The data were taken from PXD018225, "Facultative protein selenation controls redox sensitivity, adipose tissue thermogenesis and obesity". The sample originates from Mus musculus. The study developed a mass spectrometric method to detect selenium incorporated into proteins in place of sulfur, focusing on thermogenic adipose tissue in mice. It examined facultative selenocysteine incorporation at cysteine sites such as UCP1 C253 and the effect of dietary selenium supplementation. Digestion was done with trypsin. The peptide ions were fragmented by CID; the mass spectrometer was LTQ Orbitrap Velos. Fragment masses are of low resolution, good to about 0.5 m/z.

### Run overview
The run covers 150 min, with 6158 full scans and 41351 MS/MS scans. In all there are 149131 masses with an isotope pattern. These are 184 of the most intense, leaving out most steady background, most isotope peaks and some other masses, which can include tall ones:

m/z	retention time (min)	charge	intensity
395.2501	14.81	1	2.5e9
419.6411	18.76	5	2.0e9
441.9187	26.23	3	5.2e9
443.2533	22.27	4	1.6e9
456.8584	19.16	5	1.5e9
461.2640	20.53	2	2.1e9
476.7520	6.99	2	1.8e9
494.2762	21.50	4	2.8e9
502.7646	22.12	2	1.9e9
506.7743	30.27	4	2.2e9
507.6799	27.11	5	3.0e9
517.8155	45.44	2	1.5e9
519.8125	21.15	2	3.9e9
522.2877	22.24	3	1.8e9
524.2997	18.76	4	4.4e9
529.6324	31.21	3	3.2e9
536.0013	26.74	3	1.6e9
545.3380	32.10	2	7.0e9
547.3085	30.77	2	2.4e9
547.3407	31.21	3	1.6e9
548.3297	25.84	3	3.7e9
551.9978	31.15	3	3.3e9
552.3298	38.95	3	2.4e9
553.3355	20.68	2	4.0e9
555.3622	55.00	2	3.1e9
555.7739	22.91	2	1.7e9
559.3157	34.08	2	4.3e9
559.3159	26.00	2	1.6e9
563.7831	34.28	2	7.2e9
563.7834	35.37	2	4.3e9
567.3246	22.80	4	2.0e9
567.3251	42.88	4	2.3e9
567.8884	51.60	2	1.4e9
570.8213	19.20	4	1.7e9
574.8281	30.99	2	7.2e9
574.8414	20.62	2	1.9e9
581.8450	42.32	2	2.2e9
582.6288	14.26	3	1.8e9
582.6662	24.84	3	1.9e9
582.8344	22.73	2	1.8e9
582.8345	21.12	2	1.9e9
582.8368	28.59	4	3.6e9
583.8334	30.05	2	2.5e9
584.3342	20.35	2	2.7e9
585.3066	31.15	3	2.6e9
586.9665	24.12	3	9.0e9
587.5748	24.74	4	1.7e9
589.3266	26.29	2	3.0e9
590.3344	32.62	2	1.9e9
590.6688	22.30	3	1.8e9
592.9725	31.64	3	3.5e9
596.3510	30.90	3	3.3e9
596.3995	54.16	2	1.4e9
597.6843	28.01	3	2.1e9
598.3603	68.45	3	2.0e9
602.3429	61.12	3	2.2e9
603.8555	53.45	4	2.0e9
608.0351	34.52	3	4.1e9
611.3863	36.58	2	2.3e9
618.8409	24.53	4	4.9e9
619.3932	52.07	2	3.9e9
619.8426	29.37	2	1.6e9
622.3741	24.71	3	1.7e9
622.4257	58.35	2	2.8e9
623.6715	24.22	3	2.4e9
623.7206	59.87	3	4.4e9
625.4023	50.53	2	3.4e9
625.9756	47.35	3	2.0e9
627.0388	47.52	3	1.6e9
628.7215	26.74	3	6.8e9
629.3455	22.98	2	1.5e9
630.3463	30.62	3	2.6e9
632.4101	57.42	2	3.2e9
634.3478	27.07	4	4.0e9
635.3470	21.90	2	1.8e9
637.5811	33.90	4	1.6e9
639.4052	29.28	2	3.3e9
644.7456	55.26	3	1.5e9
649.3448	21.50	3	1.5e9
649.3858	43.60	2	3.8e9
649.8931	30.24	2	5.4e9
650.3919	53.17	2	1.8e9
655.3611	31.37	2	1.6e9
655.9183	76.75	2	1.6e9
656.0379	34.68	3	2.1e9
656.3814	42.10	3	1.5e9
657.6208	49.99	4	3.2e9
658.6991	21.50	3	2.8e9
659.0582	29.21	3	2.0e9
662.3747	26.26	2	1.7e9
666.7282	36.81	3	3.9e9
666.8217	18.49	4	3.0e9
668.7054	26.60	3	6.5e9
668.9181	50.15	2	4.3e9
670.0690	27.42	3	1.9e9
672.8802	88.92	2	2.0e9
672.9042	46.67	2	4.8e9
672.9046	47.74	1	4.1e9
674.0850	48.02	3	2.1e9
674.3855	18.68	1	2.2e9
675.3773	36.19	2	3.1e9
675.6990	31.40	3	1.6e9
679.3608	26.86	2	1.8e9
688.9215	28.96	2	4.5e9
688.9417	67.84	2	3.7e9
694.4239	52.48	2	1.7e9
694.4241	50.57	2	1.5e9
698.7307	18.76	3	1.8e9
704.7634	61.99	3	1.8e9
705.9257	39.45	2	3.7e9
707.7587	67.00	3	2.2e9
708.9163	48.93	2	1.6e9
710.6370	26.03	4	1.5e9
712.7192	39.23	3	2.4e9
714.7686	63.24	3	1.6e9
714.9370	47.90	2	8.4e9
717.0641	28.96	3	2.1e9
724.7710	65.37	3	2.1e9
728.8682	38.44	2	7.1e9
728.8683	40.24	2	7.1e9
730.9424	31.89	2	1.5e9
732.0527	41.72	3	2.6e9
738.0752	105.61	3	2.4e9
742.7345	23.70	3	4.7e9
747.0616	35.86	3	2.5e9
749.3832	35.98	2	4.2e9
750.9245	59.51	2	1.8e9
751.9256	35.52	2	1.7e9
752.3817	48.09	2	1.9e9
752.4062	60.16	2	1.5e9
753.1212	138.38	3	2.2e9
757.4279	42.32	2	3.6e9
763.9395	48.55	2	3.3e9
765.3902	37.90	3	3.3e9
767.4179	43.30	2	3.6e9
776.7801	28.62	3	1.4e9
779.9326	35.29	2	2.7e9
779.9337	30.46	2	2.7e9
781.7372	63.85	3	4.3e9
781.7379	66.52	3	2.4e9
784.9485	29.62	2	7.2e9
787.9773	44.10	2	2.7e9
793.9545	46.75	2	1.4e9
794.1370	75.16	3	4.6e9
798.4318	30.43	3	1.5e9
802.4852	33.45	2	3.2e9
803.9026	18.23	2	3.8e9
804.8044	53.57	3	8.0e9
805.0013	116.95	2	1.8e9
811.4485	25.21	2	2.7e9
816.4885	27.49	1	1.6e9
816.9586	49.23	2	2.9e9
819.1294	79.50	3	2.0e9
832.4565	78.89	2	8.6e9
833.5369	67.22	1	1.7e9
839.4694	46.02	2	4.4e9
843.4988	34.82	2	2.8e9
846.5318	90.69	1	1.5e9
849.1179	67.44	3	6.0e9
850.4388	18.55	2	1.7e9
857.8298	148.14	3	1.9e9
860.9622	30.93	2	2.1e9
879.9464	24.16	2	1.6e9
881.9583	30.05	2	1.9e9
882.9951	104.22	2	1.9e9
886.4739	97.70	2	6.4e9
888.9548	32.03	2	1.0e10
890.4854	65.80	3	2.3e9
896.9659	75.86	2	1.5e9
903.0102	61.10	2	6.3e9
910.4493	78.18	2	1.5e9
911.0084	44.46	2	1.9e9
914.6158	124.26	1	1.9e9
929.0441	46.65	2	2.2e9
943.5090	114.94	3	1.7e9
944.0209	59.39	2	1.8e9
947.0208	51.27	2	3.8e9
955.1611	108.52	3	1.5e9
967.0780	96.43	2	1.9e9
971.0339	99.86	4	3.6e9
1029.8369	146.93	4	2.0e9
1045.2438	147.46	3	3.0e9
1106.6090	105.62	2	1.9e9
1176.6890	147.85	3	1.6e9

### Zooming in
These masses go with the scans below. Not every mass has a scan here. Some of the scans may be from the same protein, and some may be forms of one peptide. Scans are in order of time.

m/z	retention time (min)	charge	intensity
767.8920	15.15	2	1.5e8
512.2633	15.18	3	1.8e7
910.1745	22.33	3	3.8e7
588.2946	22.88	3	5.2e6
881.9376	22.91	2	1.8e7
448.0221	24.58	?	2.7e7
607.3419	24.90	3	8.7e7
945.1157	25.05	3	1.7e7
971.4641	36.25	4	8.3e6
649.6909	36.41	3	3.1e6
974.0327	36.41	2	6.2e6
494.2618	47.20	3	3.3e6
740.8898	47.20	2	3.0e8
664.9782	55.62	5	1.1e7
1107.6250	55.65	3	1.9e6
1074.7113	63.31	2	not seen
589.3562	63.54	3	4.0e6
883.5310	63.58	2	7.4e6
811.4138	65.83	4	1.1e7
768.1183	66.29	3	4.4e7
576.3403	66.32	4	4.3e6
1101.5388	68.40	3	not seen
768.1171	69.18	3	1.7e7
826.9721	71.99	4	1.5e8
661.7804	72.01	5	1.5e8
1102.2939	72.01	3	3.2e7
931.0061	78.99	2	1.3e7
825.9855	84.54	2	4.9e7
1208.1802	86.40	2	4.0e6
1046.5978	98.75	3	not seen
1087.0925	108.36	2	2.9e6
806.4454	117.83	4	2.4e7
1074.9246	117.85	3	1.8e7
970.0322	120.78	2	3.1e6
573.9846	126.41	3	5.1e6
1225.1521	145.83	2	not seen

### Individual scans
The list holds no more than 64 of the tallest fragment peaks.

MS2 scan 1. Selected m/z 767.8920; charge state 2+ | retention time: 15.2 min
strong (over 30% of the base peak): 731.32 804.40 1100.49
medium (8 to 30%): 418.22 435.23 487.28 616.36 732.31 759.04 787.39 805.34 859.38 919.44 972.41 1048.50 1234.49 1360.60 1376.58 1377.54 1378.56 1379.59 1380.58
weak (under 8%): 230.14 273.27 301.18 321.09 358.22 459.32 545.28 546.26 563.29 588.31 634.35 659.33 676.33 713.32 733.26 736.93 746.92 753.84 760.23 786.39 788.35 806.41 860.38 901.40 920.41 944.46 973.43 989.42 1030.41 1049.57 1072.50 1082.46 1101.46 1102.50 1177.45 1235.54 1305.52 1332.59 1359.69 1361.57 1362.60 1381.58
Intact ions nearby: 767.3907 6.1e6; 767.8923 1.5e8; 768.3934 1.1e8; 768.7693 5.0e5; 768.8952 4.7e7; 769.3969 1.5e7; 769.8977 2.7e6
Best hit: [+229.1629]-AGEEDQLQPYR 99%
From: Patatin-like phospholipase domain-containing protein 2 (Pnpla2, Q8BJ56)
Assigned peaks:
a1: 273.27
b1: 301.18
y2-NH3: 321.09
b2: 358.22
y3-NH3: 418.22
y3: 435.23
a3: 459.32
b3: 487.28
y4-H2O: 545.28
y4-NH3: 546.26
y4: 563.29
a4: 588.31
b4: 616.36
y5-NH3: 659.33
y5: 676.33
b5-H2O: 713.32
b5: 731.32
b5 13C: 732.31
precursor-H2O²⁺: 759.04
y6-H2O: 786.39
y6-NH3: 787.39
y6-NH3 13C: 788.35
y6: 804.40
y6 13C: 805.34
b6: 859.38
b6 13C: 860.38
y7-H2O: 901.40
y7: 919.44
y7 13C: 920.41
a7: 944.46
b7: 972.41
b7 13C: 973.43
y8-H2O: 1030.41
y8: 1048.50
y8 13C: 1049.57
a8: 1072.50
b8-H2O: 1082.46
b8: 1100.49
b8 13C: 1101.46
y9: 1177.45
y10: 1234.49
y10 13C: 1235.54
a10: 1332.59
b10: 1360.60
b10 13C: 1361.57

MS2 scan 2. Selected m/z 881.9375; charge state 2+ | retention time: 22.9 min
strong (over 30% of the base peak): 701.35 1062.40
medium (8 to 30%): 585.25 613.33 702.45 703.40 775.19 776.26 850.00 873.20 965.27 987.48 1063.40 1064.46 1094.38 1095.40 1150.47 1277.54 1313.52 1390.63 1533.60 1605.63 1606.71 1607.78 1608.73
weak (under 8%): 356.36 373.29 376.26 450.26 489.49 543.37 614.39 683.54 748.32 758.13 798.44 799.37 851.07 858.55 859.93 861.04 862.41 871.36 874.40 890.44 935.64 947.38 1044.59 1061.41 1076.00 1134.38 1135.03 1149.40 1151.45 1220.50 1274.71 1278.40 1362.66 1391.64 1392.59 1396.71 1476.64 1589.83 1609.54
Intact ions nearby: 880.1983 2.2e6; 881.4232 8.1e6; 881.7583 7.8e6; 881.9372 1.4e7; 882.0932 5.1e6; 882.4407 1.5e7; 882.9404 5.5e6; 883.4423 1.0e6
Best hit: [+229.1629]-GYYYNGDSAGLPTR 99%
From: Ubiquitin-like modifier-activating enzyme ATG7 (Atg7, Q9D906)
Assigned peaks:
y3: 373.29
b2: 450.26
y5: 543.37
a3: 585.25
b3: 613.33
y7: 701.35
y7 13C: 702.45
a4: 748.32
b4: 776.26
y8-H2O: 798.44
y8-NH3: 799.37
a5: 862.41
b5: 890.44
b6: 947.38
y10: 987.48
b7: 1062.40
b7 13C: 1063.40
b8: 1149.40
y11: 1150.47
y11 13C: 1151.45
b9: 1220.50
b10: 1277.54
b10 13C: 1278.40
y12: 1313.52
a11: 1362.66
b11: 1390.63
b11 13C: 1391.64
y13: 1476.64

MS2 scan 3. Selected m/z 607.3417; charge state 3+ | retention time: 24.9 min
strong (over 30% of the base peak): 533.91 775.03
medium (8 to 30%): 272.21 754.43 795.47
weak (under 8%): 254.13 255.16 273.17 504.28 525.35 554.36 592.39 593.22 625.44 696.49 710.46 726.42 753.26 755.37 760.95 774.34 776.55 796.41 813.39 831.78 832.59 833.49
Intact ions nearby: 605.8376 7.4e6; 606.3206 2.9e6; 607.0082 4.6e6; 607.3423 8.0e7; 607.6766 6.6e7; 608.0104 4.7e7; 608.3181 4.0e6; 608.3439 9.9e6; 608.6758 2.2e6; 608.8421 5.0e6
Best hit: [+229.1629]-GGPLAEPRPLMAEPR 90%
From: Cleavage stimulation factor subunit 2 (Cstf2, Q8BIQ5)
Assigned peaks:
y2: 272.21
b8²⁺: 504.28
y9²⁺: 533.91
b5: 625.44
b12²⁺: 710.46
a6: 726.42
b6: 754.43
b6 13C: 755.37
b13²⁺: 775.03
y7-H2O: 795.47
y7-H2O 13C: 796.41
y7: 813.39

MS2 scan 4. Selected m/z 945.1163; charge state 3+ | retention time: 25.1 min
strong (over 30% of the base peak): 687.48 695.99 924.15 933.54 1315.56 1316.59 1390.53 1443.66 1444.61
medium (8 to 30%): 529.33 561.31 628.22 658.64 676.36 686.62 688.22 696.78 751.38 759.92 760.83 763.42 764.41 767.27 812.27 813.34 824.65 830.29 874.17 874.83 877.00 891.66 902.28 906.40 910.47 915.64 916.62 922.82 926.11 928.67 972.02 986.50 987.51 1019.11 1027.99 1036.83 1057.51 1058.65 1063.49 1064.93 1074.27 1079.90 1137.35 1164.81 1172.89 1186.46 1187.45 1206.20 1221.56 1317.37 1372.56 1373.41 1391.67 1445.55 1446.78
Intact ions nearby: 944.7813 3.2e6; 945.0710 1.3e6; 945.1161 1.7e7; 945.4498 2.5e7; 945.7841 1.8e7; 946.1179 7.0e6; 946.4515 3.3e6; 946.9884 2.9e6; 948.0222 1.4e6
Best hit: [+229.1629]-EQSIC[+125.0477]AAEEQPTEDGQSDANK[+229.1629] 99%
From: Translocation protein SEC63 homolog (Sec63, Q8VHE0)
Assigned peaks:
y3: 561.31
y4: 676.36
b4: 687.48
y11²⁺: 695.99
y12²⁺: 759.92
y5: 763.42
y5 13C: 764.41
y13²⁺: 824.65
b13-H2O²⁺: 877.00
y15²⁺: 924.15
b15²⁺: 972.02
b6: 986.50
b7: 1057.51
b7 13C: 1058.65
y8: 1063.49
y17²⁺: 1074.27
b8: 1186.46
b9: 1315.56
b9 13C: 1316.59
y11: 1390.53
y11 13C: 1391.67
b10: 1443.66
b10 13C: 1444.61

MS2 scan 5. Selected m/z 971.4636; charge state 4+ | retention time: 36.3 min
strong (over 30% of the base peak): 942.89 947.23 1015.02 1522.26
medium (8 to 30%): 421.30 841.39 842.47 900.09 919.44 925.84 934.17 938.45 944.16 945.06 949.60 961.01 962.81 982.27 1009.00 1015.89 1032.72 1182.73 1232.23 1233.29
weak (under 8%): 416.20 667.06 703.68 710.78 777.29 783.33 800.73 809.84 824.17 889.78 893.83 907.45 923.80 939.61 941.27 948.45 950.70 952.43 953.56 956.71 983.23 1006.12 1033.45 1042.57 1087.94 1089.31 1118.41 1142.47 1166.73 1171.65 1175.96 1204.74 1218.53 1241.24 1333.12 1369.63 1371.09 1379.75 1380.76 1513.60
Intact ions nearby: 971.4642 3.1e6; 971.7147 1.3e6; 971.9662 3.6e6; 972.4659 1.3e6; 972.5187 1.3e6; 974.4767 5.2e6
Best hit: no confident match

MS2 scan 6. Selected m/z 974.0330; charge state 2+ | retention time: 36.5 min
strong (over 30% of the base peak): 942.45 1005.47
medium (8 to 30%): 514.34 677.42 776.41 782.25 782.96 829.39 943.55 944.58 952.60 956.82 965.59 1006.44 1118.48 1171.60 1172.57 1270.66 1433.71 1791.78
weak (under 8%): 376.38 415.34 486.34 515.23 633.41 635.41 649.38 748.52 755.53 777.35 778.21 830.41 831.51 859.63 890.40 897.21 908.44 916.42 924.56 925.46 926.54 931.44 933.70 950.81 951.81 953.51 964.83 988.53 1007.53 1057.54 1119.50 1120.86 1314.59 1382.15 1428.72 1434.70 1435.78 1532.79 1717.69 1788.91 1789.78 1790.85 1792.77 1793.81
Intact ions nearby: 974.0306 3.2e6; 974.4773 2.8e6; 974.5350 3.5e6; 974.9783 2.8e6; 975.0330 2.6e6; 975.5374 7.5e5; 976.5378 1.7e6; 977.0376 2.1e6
Best hit: [+229.1629]-GQVYVNDLPVNSGVTR 99%
From: Glycoprotein integral membrane protein 1 (Ginm1, Q91WR6)
Assigned peaks:
a3: 486.34
b3: 514.34
b3 13C: 515.23
y6: 633.41
a4: 649.38
b4: 677.42
a5: 748.52
b5: 776.41
b5 13C: 777.35
y8: 829.39
y8 13C: 830.41
b6: 890.40
y9-H2O: 924.56
y9: 942.45
y9 13C: 943.55
b7-NH3: 988.53
b7: 1005.47
b7 13C: 1006.44
y10: 1057.54
b8: 1118.48
b8 13C: 1119.50
y11: 1171.60
y11 13C: 1172.57
y12: 1270.66
b10: 1314.59
b11: 1428.72
y13: 1433.71
y13 13C: 1434.70
y14: 1532.79

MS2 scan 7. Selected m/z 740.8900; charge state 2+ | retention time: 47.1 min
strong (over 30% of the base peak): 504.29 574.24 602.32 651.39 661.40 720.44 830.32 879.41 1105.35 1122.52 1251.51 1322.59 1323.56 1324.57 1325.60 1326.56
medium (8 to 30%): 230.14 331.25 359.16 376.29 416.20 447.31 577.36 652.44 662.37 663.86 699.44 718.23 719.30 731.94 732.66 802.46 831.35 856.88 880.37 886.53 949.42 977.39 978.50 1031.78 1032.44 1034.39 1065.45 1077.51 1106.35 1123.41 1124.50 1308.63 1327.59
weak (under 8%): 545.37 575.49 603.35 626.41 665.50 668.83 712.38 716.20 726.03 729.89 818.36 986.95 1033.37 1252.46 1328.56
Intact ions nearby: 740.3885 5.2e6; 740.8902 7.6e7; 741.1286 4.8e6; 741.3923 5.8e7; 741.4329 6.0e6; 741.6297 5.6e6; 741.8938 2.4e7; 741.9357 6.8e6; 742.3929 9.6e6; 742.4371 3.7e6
Best hit: [+229.1629]-EGWC[+125.0477]FGAK[+229.1629] 99%
From: Proline dehydrogenase 1, mitochondrial (Prodh, Q9WU79)
Assigned peaks:
a1: 331.25
b1: 359.16
y1: 376.29
b2: 416.20
y2: 447.31
y3: 504.29
a3: 574.24
b3: 602.32
b3 13C: 603.35
y4: 651.39
y4 13C: 652.44
precursor-H2O²⁺: 731.94
b4: 830.32
b4 13C: 831.35
y5: 879.41
y5 13C: 880.37
a5: 949.42
b5: 977.39
b5 13C: 978.50
b6: 1034.39
y6: 1065.45
b7: 1105.35
b7 13C: 1106.35
y7: 1122.52
y7 13C: 1123.41

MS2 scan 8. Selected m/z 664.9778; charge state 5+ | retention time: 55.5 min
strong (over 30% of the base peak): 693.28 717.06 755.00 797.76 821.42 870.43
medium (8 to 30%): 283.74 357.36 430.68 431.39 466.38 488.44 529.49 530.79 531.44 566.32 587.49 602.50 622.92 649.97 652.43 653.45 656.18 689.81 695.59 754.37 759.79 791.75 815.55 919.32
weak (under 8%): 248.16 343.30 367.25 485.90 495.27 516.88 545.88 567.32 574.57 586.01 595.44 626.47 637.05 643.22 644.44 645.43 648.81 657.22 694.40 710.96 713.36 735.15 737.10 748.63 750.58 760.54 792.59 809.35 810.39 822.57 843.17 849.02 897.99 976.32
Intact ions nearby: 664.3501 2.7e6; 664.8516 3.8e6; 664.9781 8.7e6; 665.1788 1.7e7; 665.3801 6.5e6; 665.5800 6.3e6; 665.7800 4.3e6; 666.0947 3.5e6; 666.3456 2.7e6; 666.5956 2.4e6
Best hit: [+229.1629]-HQAFM[+15.9949]AELASNK[+229.1629]EWLDK[+229.1629]IEK[+229.1629] 99%
From: Spectrin beta chain, non-erythrocytic 1 (Sptbn1, Q62261)
Assigned peaks:
b3²⁺: 283.74
b4²⁺: 357.36
b1: 367.25
b5²⁺: 430.68
b6²⁺: 466.38
y4²⁺ or y2-NH3: 488.44
b2: 495.27
b7²⁺: 530.79
b3: 566.32
b3 13C: 567.32
b8²⁺: 587.49
y6²⁺: 602.50
b9²⁺: 622.92
y11³⁺: 693.28
y7²⁺: 695.59
b4: 713.36
y12³⁺: 717.06
y14³⁺: 797.76
y15³⁺: 821.42
y16³⁺: 870.43
y17³⁺: 919.32

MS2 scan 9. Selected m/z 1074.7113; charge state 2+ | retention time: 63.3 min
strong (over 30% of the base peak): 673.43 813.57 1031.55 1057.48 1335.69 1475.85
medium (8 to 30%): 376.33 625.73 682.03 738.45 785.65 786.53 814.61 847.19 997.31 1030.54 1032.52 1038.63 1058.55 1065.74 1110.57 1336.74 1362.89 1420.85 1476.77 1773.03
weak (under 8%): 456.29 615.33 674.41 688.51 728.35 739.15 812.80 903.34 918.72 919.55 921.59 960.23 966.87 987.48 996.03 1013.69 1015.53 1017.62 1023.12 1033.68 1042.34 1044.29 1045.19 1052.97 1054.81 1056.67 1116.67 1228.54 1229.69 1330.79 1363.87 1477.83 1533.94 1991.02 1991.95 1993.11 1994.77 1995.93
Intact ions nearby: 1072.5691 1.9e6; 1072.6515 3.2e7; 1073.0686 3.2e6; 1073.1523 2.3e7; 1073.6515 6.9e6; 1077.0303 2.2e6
Best hit: [+229.1629]-LLK[+229.1629]PQPNIIPTVK[+229.1629] 99%
From: Translocation protein SEC63 homolog (Sec63, Q8VHE0)
Assigned peaks:
y1: 376.33
b2: 456.29
b7²⁺: 625.73
y4: 673.43
y4 13C: 674.41
b8²⁺: 682.03
b9²⁺: 738.45
a3: 785.65
b3: 813.57
b3 13C: 814.61
y11²⁺: 847.19
y7: 1013.69
b5: 1038.63
precursor-H2O²⁺: 1065.74
y8: 1110.57
y10: 1335.69
y10 13C: 1336.74
b8: 1362.89
b8 13C: 1363.87
b9: 1475.85
b9 13C: 1476.77
b12: 1773.03

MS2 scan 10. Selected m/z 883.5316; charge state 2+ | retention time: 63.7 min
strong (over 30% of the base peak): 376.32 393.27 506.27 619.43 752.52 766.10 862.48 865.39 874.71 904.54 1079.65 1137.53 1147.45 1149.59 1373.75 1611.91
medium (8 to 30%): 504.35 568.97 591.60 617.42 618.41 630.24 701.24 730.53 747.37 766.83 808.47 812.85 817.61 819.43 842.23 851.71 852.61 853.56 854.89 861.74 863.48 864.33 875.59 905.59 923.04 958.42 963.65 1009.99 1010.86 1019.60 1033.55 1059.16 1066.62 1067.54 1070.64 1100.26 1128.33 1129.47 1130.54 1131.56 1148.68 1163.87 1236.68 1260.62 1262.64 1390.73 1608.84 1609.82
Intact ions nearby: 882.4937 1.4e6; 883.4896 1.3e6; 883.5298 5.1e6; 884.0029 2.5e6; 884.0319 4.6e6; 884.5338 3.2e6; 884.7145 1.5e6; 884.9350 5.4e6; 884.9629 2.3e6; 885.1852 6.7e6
Best hit: [+229.1629]-YLIQDSSILQK[+229.1629] 99%
From: Rapamycin-insensitive companion of mTOR (Rictor, Q6QI06)
Assigned peaks:
y1: 376.32
b1: 393.27
y2: 504.35
b2: 506.27
y3: 617.42
b3: 619.43
y4: 730.53
b4: 747.37
y5: 817.61
b5: 862.48
b5 13C: 863.48
precursor-H2O²⁺: 874.71
y6: 904.54
y6 13C: 905.59
y7: 1019.60
y8: 1147.45
b8: 1149.59
y9: 1260.62
b9: 1262.64
y10: 1373.75
b10: 1390.73

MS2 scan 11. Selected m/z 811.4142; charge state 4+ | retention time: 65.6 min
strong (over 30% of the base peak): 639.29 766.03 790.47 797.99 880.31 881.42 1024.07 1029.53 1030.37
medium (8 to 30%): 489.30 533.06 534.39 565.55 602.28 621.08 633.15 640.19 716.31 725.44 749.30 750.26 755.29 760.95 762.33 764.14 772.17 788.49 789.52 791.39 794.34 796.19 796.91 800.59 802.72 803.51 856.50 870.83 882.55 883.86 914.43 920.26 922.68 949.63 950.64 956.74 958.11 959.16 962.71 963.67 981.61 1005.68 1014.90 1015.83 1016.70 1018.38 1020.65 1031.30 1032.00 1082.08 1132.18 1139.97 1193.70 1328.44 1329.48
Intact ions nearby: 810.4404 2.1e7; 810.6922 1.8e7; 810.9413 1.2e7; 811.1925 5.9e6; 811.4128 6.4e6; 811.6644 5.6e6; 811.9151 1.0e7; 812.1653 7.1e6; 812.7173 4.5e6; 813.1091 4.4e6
Best hit: [+229.1629]-QEDFMTTMDANEEK[+229.1629]INAVVETGRR 90%
From: Spectrin beta chain, non-erythrocytic 1 (Sptbn1, Q62261)
Assigned peaks:
y4: 489.30
b3: 602.28
y15³⁺: 639.29
b4: 749.30
b5: 880.31
y21³⁺: 881.42
y14²⁺: 922.68
y15²⁺: 958.11
y16²⁺: 1015.83
b9: 1328.44

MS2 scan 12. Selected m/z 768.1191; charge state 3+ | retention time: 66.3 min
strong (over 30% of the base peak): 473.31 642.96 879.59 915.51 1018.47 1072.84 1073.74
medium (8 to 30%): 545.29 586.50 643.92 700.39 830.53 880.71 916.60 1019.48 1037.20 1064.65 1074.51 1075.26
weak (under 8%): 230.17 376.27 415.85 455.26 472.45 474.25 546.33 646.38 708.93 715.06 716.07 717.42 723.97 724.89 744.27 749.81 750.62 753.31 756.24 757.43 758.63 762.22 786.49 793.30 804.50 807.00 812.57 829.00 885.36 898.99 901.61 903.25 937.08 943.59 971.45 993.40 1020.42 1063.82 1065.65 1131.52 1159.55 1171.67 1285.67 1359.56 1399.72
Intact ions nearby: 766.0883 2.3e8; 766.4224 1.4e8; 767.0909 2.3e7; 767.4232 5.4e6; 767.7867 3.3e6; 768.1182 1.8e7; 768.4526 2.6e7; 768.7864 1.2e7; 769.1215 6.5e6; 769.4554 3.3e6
Best hit: [+229.1629]-SLDTASVDLC[+125.0477]IK[+229.1629]PK[+229.1629] 99%
From: Trimethyllysine dioxygenase, mitochondrial (Tmlhe, Q91ZE0)
Assigned peaks:
y1: 376.27
y3²⁺: 415.85
y2-H2O: 455.26
y4²⁺: 472.45
y2: 473.31
y2 13C: 474.25
b3: 545.29
b3 13C: 546.33
y5²⁺: 586.50
y6²⁺: 642.96
b4: 646.38
y7²⁺: 700.39
b5: 717.42
b6: 804.50
y3-H2O: 812.57
y10²⁺: 829.00
y3: 830.53
y11²⁺: 879.59
b12²⁺: 915.51
y12²⁺: 937.08
y4: 943.59
b8: 1018.47
b8 13C: 1019.48
b9: 1131.52
y5: 1171.67
b10: 1359.56
y7: 1399.72

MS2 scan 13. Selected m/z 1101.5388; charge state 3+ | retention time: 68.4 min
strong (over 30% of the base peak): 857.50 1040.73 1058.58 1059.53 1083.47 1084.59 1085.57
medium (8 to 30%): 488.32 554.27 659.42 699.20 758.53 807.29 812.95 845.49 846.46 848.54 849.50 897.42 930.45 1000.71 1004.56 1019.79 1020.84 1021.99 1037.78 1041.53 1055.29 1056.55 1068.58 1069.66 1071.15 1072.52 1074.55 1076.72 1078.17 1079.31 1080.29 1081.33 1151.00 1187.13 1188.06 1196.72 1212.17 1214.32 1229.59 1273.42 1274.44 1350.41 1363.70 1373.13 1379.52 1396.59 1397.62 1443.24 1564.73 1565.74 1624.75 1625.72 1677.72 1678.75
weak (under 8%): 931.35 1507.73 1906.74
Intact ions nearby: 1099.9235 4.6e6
Best hit: [+229.1629]-NTITVSPFSGESDIC[+125.0477]PQDSSTNIHELR via the M+1 peak 90%
From: Patatin-like phospholipase domain-containing protein 2 (Pnpla2, Q8BJ56)
Assigned peaks:
y4: 554.27
b4: 659.42
b5: 758.53
y13²⁺: 812.95
b6: 845.49
b6 13C: 846.46
y9: 1056.55
b8-NH3: 1072.52
y24-H2O²⁺: 1363.70
y12: 1396.59
y12 13C: 1397.62
b24²⁺: 1443.24
b25²⁺: 1507.73
b13: 1564.73
b13 13C: 1565.74
y13: 1624.75
y13 13C: 1625.72
b14: 1677.72
b14 13C: 1678.75

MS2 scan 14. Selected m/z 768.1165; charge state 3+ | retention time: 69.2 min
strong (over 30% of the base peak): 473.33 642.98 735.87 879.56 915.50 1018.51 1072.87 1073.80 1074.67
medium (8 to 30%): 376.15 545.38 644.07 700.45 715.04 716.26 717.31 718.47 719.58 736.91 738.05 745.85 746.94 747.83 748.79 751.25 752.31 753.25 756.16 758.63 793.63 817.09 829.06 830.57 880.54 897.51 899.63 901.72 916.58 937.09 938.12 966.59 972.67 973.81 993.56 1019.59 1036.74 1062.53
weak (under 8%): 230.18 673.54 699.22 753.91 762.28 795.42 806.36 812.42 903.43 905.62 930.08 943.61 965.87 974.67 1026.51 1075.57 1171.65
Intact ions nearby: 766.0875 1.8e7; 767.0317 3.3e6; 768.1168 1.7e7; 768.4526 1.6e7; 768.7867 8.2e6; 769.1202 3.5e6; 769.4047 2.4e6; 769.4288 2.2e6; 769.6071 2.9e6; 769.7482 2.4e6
Same precursor as scan 12, but 3 min later. Recurring here: that scan's y3, y4, y5, y6²⁺, y7²⁺, y10²⁺, y11²⁺ and y12²⁺.
Best hit: [+229.1629]-SLDTASVDLC[+125.0477]IK[+229.1629]PK[+229.1629] 99%
From: Trimethyllysine dioxygenase, mitochondrial (Tmlhe, Q91ZE0)
Assigned peaks:
y1: 376.15
y2: 473.33
b3: 545.38
y6²⁺: 642.98
y7²⁺: 700.45
b5: 717.31
precursor-H2O³⁺: 762.28
y9²⁺: 793.63
y3-H2O: 812.42
y10²⁺: 829.06
y3: 830.57
y11²⁺: 879.56
b7: 903.43
b12²⁺: 915.50
y12²⁺: 937.09
y4: 943.61
y13²⁺: 993.56
b8: 1018.51
b8 13C: 1019.59
y5: 1171.65

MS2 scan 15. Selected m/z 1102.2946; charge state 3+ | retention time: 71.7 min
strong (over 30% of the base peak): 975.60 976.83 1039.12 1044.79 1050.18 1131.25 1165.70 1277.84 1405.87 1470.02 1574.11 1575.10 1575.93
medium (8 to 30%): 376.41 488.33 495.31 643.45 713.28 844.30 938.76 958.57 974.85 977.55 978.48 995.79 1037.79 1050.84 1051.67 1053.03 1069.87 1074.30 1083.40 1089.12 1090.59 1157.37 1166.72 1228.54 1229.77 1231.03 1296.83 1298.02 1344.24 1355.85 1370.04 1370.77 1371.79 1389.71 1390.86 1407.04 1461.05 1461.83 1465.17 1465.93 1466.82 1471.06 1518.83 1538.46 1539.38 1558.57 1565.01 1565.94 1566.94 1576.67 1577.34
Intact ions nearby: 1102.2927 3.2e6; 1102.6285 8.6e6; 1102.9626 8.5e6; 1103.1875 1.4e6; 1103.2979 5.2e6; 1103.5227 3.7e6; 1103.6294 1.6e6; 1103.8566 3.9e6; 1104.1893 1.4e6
Best hit: [+229.1629]-HQAFMAELASNK[+229.1629]EWLDK[+229.1629]IEK[+229.1629] 99%
From: Spectrin beta chain, non-erythrocytic 1 (Sptbn1, Q62261)
Assigned peaks:
y1: 376.41
y2-NH3 or y4²⁺: 488.33
b2: 495.31
b4: 713.28
b5: 844.30
y9²⁺: 938.76
b13²⁺ or y4-NH3: 958.57
y4: 975.60
b19³⁺: 977.55
y10²⁺: 995.79
y11²⁺: 1039.12
b14²⁺: 1051.67
y5: 1090.59
y13²⁺: 1131.25
b16²⁺: 1165.70
b9: 1228.54
y16²⁺: 1296.83
b17²⁺: 1344.24
y7: 1389.71
y18²⁺: 1405.87
b19²⁺: 1465.17
y19²⁺: 1470.02
y8: 1518.83

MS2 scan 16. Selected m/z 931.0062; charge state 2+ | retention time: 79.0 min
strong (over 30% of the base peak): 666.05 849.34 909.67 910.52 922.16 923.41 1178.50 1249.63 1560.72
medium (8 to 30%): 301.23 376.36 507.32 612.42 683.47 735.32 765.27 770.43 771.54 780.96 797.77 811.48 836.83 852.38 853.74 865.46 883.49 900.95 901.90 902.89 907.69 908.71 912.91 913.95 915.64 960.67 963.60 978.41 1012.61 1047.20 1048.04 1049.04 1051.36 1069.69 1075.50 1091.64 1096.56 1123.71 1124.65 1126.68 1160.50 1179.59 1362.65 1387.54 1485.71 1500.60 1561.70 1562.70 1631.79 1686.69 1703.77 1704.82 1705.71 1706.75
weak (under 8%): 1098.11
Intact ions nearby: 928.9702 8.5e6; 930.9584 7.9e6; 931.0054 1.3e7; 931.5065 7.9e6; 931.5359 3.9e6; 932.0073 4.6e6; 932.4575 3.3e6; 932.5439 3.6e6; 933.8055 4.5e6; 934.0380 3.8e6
Best hit: [+229.1629]-APTLASLENC[+125.0477]MK[+229.1629] 99%
From: Translocation protein SEC63 homolog (Sec63, Q8VHE0)
Assigned peaks:
b1: 301.23
y1: 376.36
y2: 507.32
b4: 612.42
b5: 683.47
y3: 735.32
b6: 770.43
b6 13C: 771.54
y11²⁺: 780.96
y4: 849.34
b7-H2O: 865.46
b7: 883.49
precursor-H2O²⁺: 922.16
y5: 978.41
b8: 1012.61
y6: 1091.64
b9: 1126.68
y7: 1178.50
y7 13C: 1179.59
y8: 1249.63
y9: 1362.65
b11: 1485.71
y11: 1560.72
y11 13C: 1561.70

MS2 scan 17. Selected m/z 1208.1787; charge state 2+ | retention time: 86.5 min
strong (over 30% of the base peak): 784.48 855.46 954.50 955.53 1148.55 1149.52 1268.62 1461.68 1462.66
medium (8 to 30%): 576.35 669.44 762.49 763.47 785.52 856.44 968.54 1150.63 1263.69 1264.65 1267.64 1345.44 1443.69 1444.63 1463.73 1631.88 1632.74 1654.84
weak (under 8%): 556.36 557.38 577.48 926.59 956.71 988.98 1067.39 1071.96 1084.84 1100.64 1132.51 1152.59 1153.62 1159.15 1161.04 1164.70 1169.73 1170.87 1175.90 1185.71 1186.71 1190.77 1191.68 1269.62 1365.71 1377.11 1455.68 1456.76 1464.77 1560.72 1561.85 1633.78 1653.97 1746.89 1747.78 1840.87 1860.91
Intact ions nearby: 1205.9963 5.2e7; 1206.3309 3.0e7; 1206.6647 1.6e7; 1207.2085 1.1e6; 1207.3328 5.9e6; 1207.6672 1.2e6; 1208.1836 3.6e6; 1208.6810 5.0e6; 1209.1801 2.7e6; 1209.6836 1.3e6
Best hit: [+229.1629]-VQVLDAVPTN[+0.9840]GLTDADVTK[+229.1629] 98%
From: 1-acyl-sn-glycerol-3-phosphate acyltransferase beta (Agpat2, Q8K3K7)
Assigned peaks:
b3: 556.36
y3: 576.35
b4: 669.44
y5: 762.49
b5: 784.48
b6: 855.46
b6 13C: 856.44
a7: 926.59
b7: 954.50
y9: 1148.55
y9 13C: 1149.52
b9: 1152.59
y10: 1263.69
b10: 1267.64
y12-H2O: 1443.69
y12-NH3: 1444.63
y12: 1461.68
y13: 1560.72
y14: 1631.88
b14: 1653.97
y15: 1746.89
y15 13C: 1747.78

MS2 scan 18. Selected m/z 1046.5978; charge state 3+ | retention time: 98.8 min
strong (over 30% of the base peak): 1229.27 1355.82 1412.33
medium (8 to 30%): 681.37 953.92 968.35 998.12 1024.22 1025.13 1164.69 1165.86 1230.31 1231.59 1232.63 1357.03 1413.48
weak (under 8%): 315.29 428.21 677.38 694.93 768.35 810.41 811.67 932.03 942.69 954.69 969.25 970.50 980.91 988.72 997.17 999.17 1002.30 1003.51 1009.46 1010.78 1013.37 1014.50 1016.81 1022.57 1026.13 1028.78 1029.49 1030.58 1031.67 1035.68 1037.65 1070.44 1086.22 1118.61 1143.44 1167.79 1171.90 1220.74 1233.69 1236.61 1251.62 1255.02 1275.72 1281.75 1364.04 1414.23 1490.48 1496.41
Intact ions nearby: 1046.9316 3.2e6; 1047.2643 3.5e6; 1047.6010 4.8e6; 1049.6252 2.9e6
Best hit: [+229.1629]-ATFLQISQIPQENSAIK[+229.1629]EPGVLPAQ 90%
From: 1-acyl-sn-glycerol-3-phosphate acyltransferase beta (Agpat2, Q8K3K7)
Assigned peaks:
y3: 315.29
y4: 428.21
y7: 681.37
y8: 810.41
y16²⁺: 953.92
y17²⁺: 1010.78
b8: 1118.61
b17²⁺: 1164.69
y9: 1167.79
b18²⁺: 1229.27
b9: 1231.59
b9 13C: 1232.63
b21²⁺: 1355.82
b22²⁺: 1412.33
b24²⁺: 1496.41

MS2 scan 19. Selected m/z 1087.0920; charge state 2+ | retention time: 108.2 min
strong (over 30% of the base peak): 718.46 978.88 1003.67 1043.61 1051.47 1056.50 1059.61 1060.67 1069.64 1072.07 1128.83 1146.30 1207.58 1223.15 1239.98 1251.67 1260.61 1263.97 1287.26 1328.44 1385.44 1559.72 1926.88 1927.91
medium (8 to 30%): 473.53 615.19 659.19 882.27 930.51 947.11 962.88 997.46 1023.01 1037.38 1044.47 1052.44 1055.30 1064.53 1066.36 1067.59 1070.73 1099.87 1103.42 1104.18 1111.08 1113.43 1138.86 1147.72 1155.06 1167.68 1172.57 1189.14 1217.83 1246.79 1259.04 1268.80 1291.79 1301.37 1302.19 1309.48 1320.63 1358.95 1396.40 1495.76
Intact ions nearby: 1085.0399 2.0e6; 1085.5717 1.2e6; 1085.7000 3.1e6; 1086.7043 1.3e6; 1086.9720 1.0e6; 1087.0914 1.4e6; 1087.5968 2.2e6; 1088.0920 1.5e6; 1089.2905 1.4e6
Best hit: [+229.1629]-GLVDSNWC[+125.0477]VGAVLEK[+229.1629] 60%
From: Mitochondrial import receptor subunit TOM40B (Tomm40l, Q9CZR3), if the peptide is right
Assigned peaks:
y8: 1172.57
b9: 1328.44
b10: 1385.44
y11: 1559.72

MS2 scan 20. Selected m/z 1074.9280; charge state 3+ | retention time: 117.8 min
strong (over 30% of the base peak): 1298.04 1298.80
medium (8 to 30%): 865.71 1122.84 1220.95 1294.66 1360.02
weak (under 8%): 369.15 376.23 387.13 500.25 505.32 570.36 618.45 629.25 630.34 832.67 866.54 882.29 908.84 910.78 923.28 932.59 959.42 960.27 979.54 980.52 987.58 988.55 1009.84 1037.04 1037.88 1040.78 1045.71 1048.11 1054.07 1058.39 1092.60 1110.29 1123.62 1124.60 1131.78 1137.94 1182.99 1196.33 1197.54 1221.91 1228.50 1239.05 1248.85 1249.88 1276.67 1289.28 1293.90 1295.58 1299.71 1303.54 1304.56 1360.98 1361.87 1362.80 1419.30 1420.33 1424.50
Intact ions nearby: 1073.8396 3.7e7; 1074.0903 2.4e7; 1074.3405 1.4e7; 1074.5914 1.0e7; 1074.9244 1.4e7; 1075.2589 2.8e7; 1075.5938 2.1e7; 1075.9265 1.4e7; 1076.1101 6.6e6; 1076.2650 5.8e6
Best hit: [+42.0106]-GESALEPGPVPETPAGGPVHAVTVVTLLEK[+229.1629] 90%
From: Caveolae-associated protein 3 (Cavin3, Q91VJ2)
Assigned peaks:
b4-H2O: 369.15
y1: 376.23
b4: 387.13
b5: 500.25
y2: 505.32
y3: 618.45
b6: 629.25
b6 13C: 630.34
y5: 832.67
y24³⁺: 865.71
b10: 979.54
b10 13C: 980.52
y18²⁺: 1009.84
y20²⁺: 1122.84
y8: 1131.78
b25²⁺: 1196.33
y22²⁺: 1220.95
b27-H2O²⁺ or b27-NH3²⁺: 1294.66
y24²⁺: 1298.04
b28²⁺: 1360.02
b29²⁺: 1424.50

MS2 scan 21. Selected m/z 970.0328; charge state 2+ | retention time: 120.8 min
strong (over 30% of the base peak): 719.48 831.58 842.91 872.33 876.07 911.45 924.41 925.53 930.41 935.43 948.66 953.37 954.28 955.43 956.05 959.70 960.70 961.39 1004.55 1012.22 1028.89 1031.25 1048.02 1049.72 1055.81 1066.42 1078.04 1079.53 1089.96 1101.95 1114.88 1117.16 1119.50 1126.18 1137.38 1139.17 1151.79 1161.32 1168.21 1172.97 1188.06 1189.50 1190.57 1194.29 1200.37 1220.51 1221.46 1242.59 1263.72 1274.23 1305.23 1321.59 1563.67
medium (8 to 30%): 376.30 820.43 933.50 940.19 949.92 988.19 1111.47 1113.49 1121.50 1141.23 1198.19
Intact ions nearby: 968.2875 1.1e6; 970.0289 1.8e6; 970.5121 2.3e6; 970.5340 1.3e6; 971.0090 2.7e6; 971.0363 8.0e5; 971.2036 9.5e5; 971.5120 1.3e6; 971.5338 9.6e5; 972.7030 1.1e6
Best hit: [+229.1629]-AMSVMADLGDLMVK[+229.1629] 70%
From: 1-acyl-sn-glycerol-3-phosphate acyltransferase beta (Agpat2, Q8K3K7), if the peptide is right
Assigned peaks:
y1: 376.30
y4: 719.48
b6: 820.43
b7: 935.43
y7: 1004.55
y8: 1119.50
y9: 1190.57
b10: 1220.51
b10 13C: 1221.46
y10: 1321.59
b13: 1563.67

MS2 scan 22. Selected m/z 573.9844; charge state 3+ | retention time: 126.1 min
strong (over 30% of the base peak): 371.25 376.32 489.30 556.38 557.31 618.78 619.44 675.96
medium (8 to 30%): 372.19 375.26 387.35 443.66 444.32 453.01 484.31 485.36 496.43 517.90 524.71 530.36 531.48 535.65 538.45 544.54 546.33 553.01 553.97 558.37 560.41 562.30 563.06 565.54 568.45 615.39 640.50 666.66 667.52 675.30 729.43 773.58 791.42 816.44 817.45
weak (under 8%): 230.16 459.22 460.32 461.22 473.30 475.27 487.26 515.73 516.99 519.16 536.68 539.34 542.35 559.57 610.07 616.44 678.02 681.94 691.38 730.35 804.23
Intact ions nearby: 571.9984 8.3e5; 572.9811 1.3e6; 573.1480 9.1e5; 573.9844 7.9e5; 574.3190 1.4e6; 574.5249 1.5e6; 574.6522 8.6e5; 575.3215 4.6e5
Best hit: [+229.1629]-DLMTTLSNMLPVR 90%
From: Patatin-like phospholipase domain-containing protein 2 (Pnpla2, Q8BJ56)
Assigned peaks:
y3: 371.25
y3 13C: 372.19
b6²⁺: 453.01
y4: 484.31
b7-H2O²⁺: 487.26
b7²⁺: 496.43
y9²⁺: 515.73
y5: 615.39
b9²⁺: 618.78
b10²⁺: 675.30
y6: 729.43
b12²⁺: 773.58
b5: 791.42
y7: 816.44
y7 13C: 817.45

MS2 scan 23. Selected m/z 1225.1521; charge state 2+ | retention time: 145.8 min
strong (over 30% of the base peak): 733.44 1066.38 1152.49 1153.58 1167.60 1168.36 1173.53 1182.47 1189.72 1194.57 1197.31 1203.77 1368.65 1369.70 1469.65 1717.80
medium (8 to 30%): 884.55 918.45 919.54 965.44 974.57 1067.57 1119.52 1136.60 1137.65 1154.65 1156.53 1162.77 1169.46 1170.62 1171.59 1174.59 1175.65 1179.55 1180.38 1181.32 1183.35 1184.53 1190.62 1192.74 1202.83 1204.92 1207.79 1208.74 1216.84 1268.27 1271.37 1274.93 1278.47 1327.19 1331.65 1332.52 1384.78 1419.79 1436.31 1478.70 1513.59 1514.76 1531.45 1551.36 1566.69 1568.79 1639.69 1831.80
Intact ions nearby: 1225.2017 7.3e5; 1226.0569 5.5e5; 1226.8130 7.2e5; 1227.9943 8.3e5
Best hit: [+229.1629]-FLQDC[+125.0477]QELSLWINEK[+229.1629] 60%
From: Spectrin beta chain, non-erythrocytic 1 (Sptbn1, Q62261), if the peptide is right
Assigned peaks:
b4: 733.44
y5: 918.45
b8: 1331.65
b8 13C: 1332.52
b10-H2O: 1513.59
b10-NH3: 1514.76
b11: 1717.80
y12: 1831.80

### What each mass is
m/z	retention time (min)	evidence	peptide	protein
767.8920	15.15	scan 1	[+229.1629]-AGEEDQLQPYR	Pnpla2
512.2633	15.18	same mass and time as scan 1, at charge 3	[+229.1629]-AGEEDQLQPYR	Pnpla2
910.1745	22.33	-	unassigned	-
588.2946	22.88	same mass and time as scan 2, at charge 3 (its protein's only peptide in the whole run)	[+229.1629]-GYYYNGDSAGLPTR	Atg7 (rests on one peptide)
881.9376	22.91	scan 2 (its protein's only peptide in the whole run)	[+229.1629]-GYYYNGDSAGLPTR	Atg7 (rests on one peptide)
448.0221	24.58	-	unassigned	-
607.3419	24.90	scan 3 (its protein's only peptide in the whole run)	[+229.1629]-GGPLAEPRPLMAEPR	Cstf2 (rests on one peptide)
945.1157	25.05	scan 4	[+229.1629]-EQSIC[+125.0477]AAEEQPTEDGQSDANK[+229.1629]	Sec63
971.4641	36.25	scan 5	unassigned	-
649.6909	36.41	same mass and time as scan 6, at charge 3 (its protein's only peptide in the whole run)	[+229.1629]-GQVYVNDLPVNSGVTR	Ginm1 (rests on one peptide)
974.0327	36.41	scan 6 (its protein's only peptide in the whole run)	[+229.1629]-GQVYVNDLPVNSGVTR	Ginm1 (rests on one peptide)
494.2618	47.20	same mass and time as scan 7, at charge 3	[+229.1629]-EGWC[+125.0477]FGAK[+229.1629]	Prodh
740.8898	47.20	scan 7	[+229.1629]-EGWC[+125.0477]FGAK[+229.1629]	Prodh
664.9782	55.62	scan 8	[+229.1629]-HQAFM[+15.9949]AELASNK[+229.1629]EWLDK[+229.1629]IEK[+229.1629]	Sptbn1
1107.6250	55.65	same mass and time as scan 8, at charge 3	[+229.1629]-HQAFM[+15.9949]AELASNK[+229.1629]EWLDK[+229.1629]IEK[+229.1629]	Sptbn1
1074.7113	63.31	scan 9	[+229.1629]-LLK[+229.1629]PQPNIIPTVK[+229.1629]	Sec63
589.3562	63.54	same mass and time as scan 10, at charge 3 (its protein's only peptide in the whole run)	[+229.1629]-YLIQDSSILQK[+229.1629]	Rictor (rests on one peptide)
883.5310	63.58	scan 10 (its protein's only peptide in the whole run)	[+229.1629]-YLIQDSSILQK[+229.1629]	Rictor (rests on one peptide)
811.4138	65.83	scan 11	[+229.1629]-QEDFMTTMDANEEK[+229.1629]INAVVETGRR	Sptbn1
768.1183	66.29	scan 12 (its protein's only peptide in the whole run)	[+229.1629]-SLDTASVDLC[+125.0477]IK[+229.1629]PK[+229.1629]	Tmlhe (rests on one peptide)
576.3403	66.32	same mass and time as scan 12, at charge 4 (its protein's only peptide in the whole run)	[+229.1629]-SLDTASVDLC[+125.0477]IK[+229.1629]PK[+229.1629]	Tmlhe (rests on one peptide)
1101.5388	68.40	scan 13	[+229.1629]-NTITVSPFSGESDIC[+125.0477]PQDSSTNIHELR via the M+1 peak	Pnpla2
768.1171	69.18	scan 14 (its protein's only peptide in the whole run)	[+229.1629]-SLDTASVDLC[+125.0477]IK[+229.1629]PK[+229.1629]	Tmlhe (rests on one peptide)
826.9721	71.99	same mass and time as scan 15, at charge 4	[+229.1629]-HQAFMAELASNK[+229.1629]EWLDK[+229.1629]IEK[+229.1629]	Sptbn1
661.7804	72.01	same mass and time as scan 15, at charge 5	[+229.1629]-HQAFMAELASNK[+229.1629]EWLDK[+229.1629]IEK[+229.1629]	Sptbn1
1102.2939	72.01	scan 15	[+229.1629]-HQAFMAELASNK[+229.1629]EWLDK[+229.1629]IEK[+229.1629]	Sptbn1
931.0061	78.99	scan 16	[+229.1629]-APTLASLENC[+125.0477]MK[+229.1629]	Sec63
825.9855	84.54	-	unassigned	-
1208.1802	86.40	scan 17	[+229.1629]-VQVLDAVPTN[+0.9840]GLTDADVTK[+229.1629]	Agpat2
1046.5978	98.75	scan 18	[+229.1629]-ATFLQISQIPQENSAIK[+229.1629]EPGVLPAQ	Agpat2
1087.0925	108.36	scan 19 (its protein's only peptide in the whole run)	[+229.1629]-GLVDSNWC[+125.0477]VGAVLEK[+229.1629] (uncertain)	Tomm40l, if the peptide is right (rests on one peptide)
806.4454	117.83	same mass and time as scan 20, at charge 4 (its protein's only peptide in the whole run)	[+42.0106]-GESALEPGPVPETPAGGPVHAVTVVTLLEK[+229.1629]	Cavin3 (rests on one peptide)
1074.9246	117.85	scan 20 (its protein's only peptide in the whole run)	[+42.0106]-GESALEPGPVPETPAGGPVHAVTVVTLLEK[+229.1629]	Cavin3 (rests on one peptide)
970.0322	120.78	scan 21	[+229.1629]-AMSVMADLGDLMVK[+229.1629] (uncertain)	Agpat2, if the peptide is right
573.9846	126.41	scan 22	[+229.1629]-DLMTTLSNMLPVR	Pnpla2
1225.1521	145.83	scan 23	[+229.1629]-FLQDC[+125.0477]QELSLWINEK[+229.1629] (uncertain)	Sptbn1, if the peptide is right

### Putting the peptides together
- Scans 1, 13 and 22: 3 peptides of Patatin-like phospholipase domain-containing protein 2 (Pnpla2, Q8BJ56). These scans cover residues 180-206, 284-294 and 319-331 of its 486 residues.
- Scans 4, 9 and 16: 3 peptides of Translocation protein SEC63 homolog (Sec63, Q8VHE0). These scans cover residues 63-75, 357-368 and 486-506 of its 760 residues.
- Scans 8, 11 and 15: 2 peptides of Spectrin beta chain, non-erythrocytic 1 (Sptbn1, Q62261). These scans cover residues 1211-1234 and 1316-1335 of its 2363 residues. Scan 23 may belong here too.
- Scans 17 and 18: 2 peptides of 1-acyl-sn-glycerol-3-phosphate acyltransferase beta (Agpat2, Q8K3K7). These scans cover residues 225-243 and 254-278 of its 278 residues. Scan 21 may belong here too.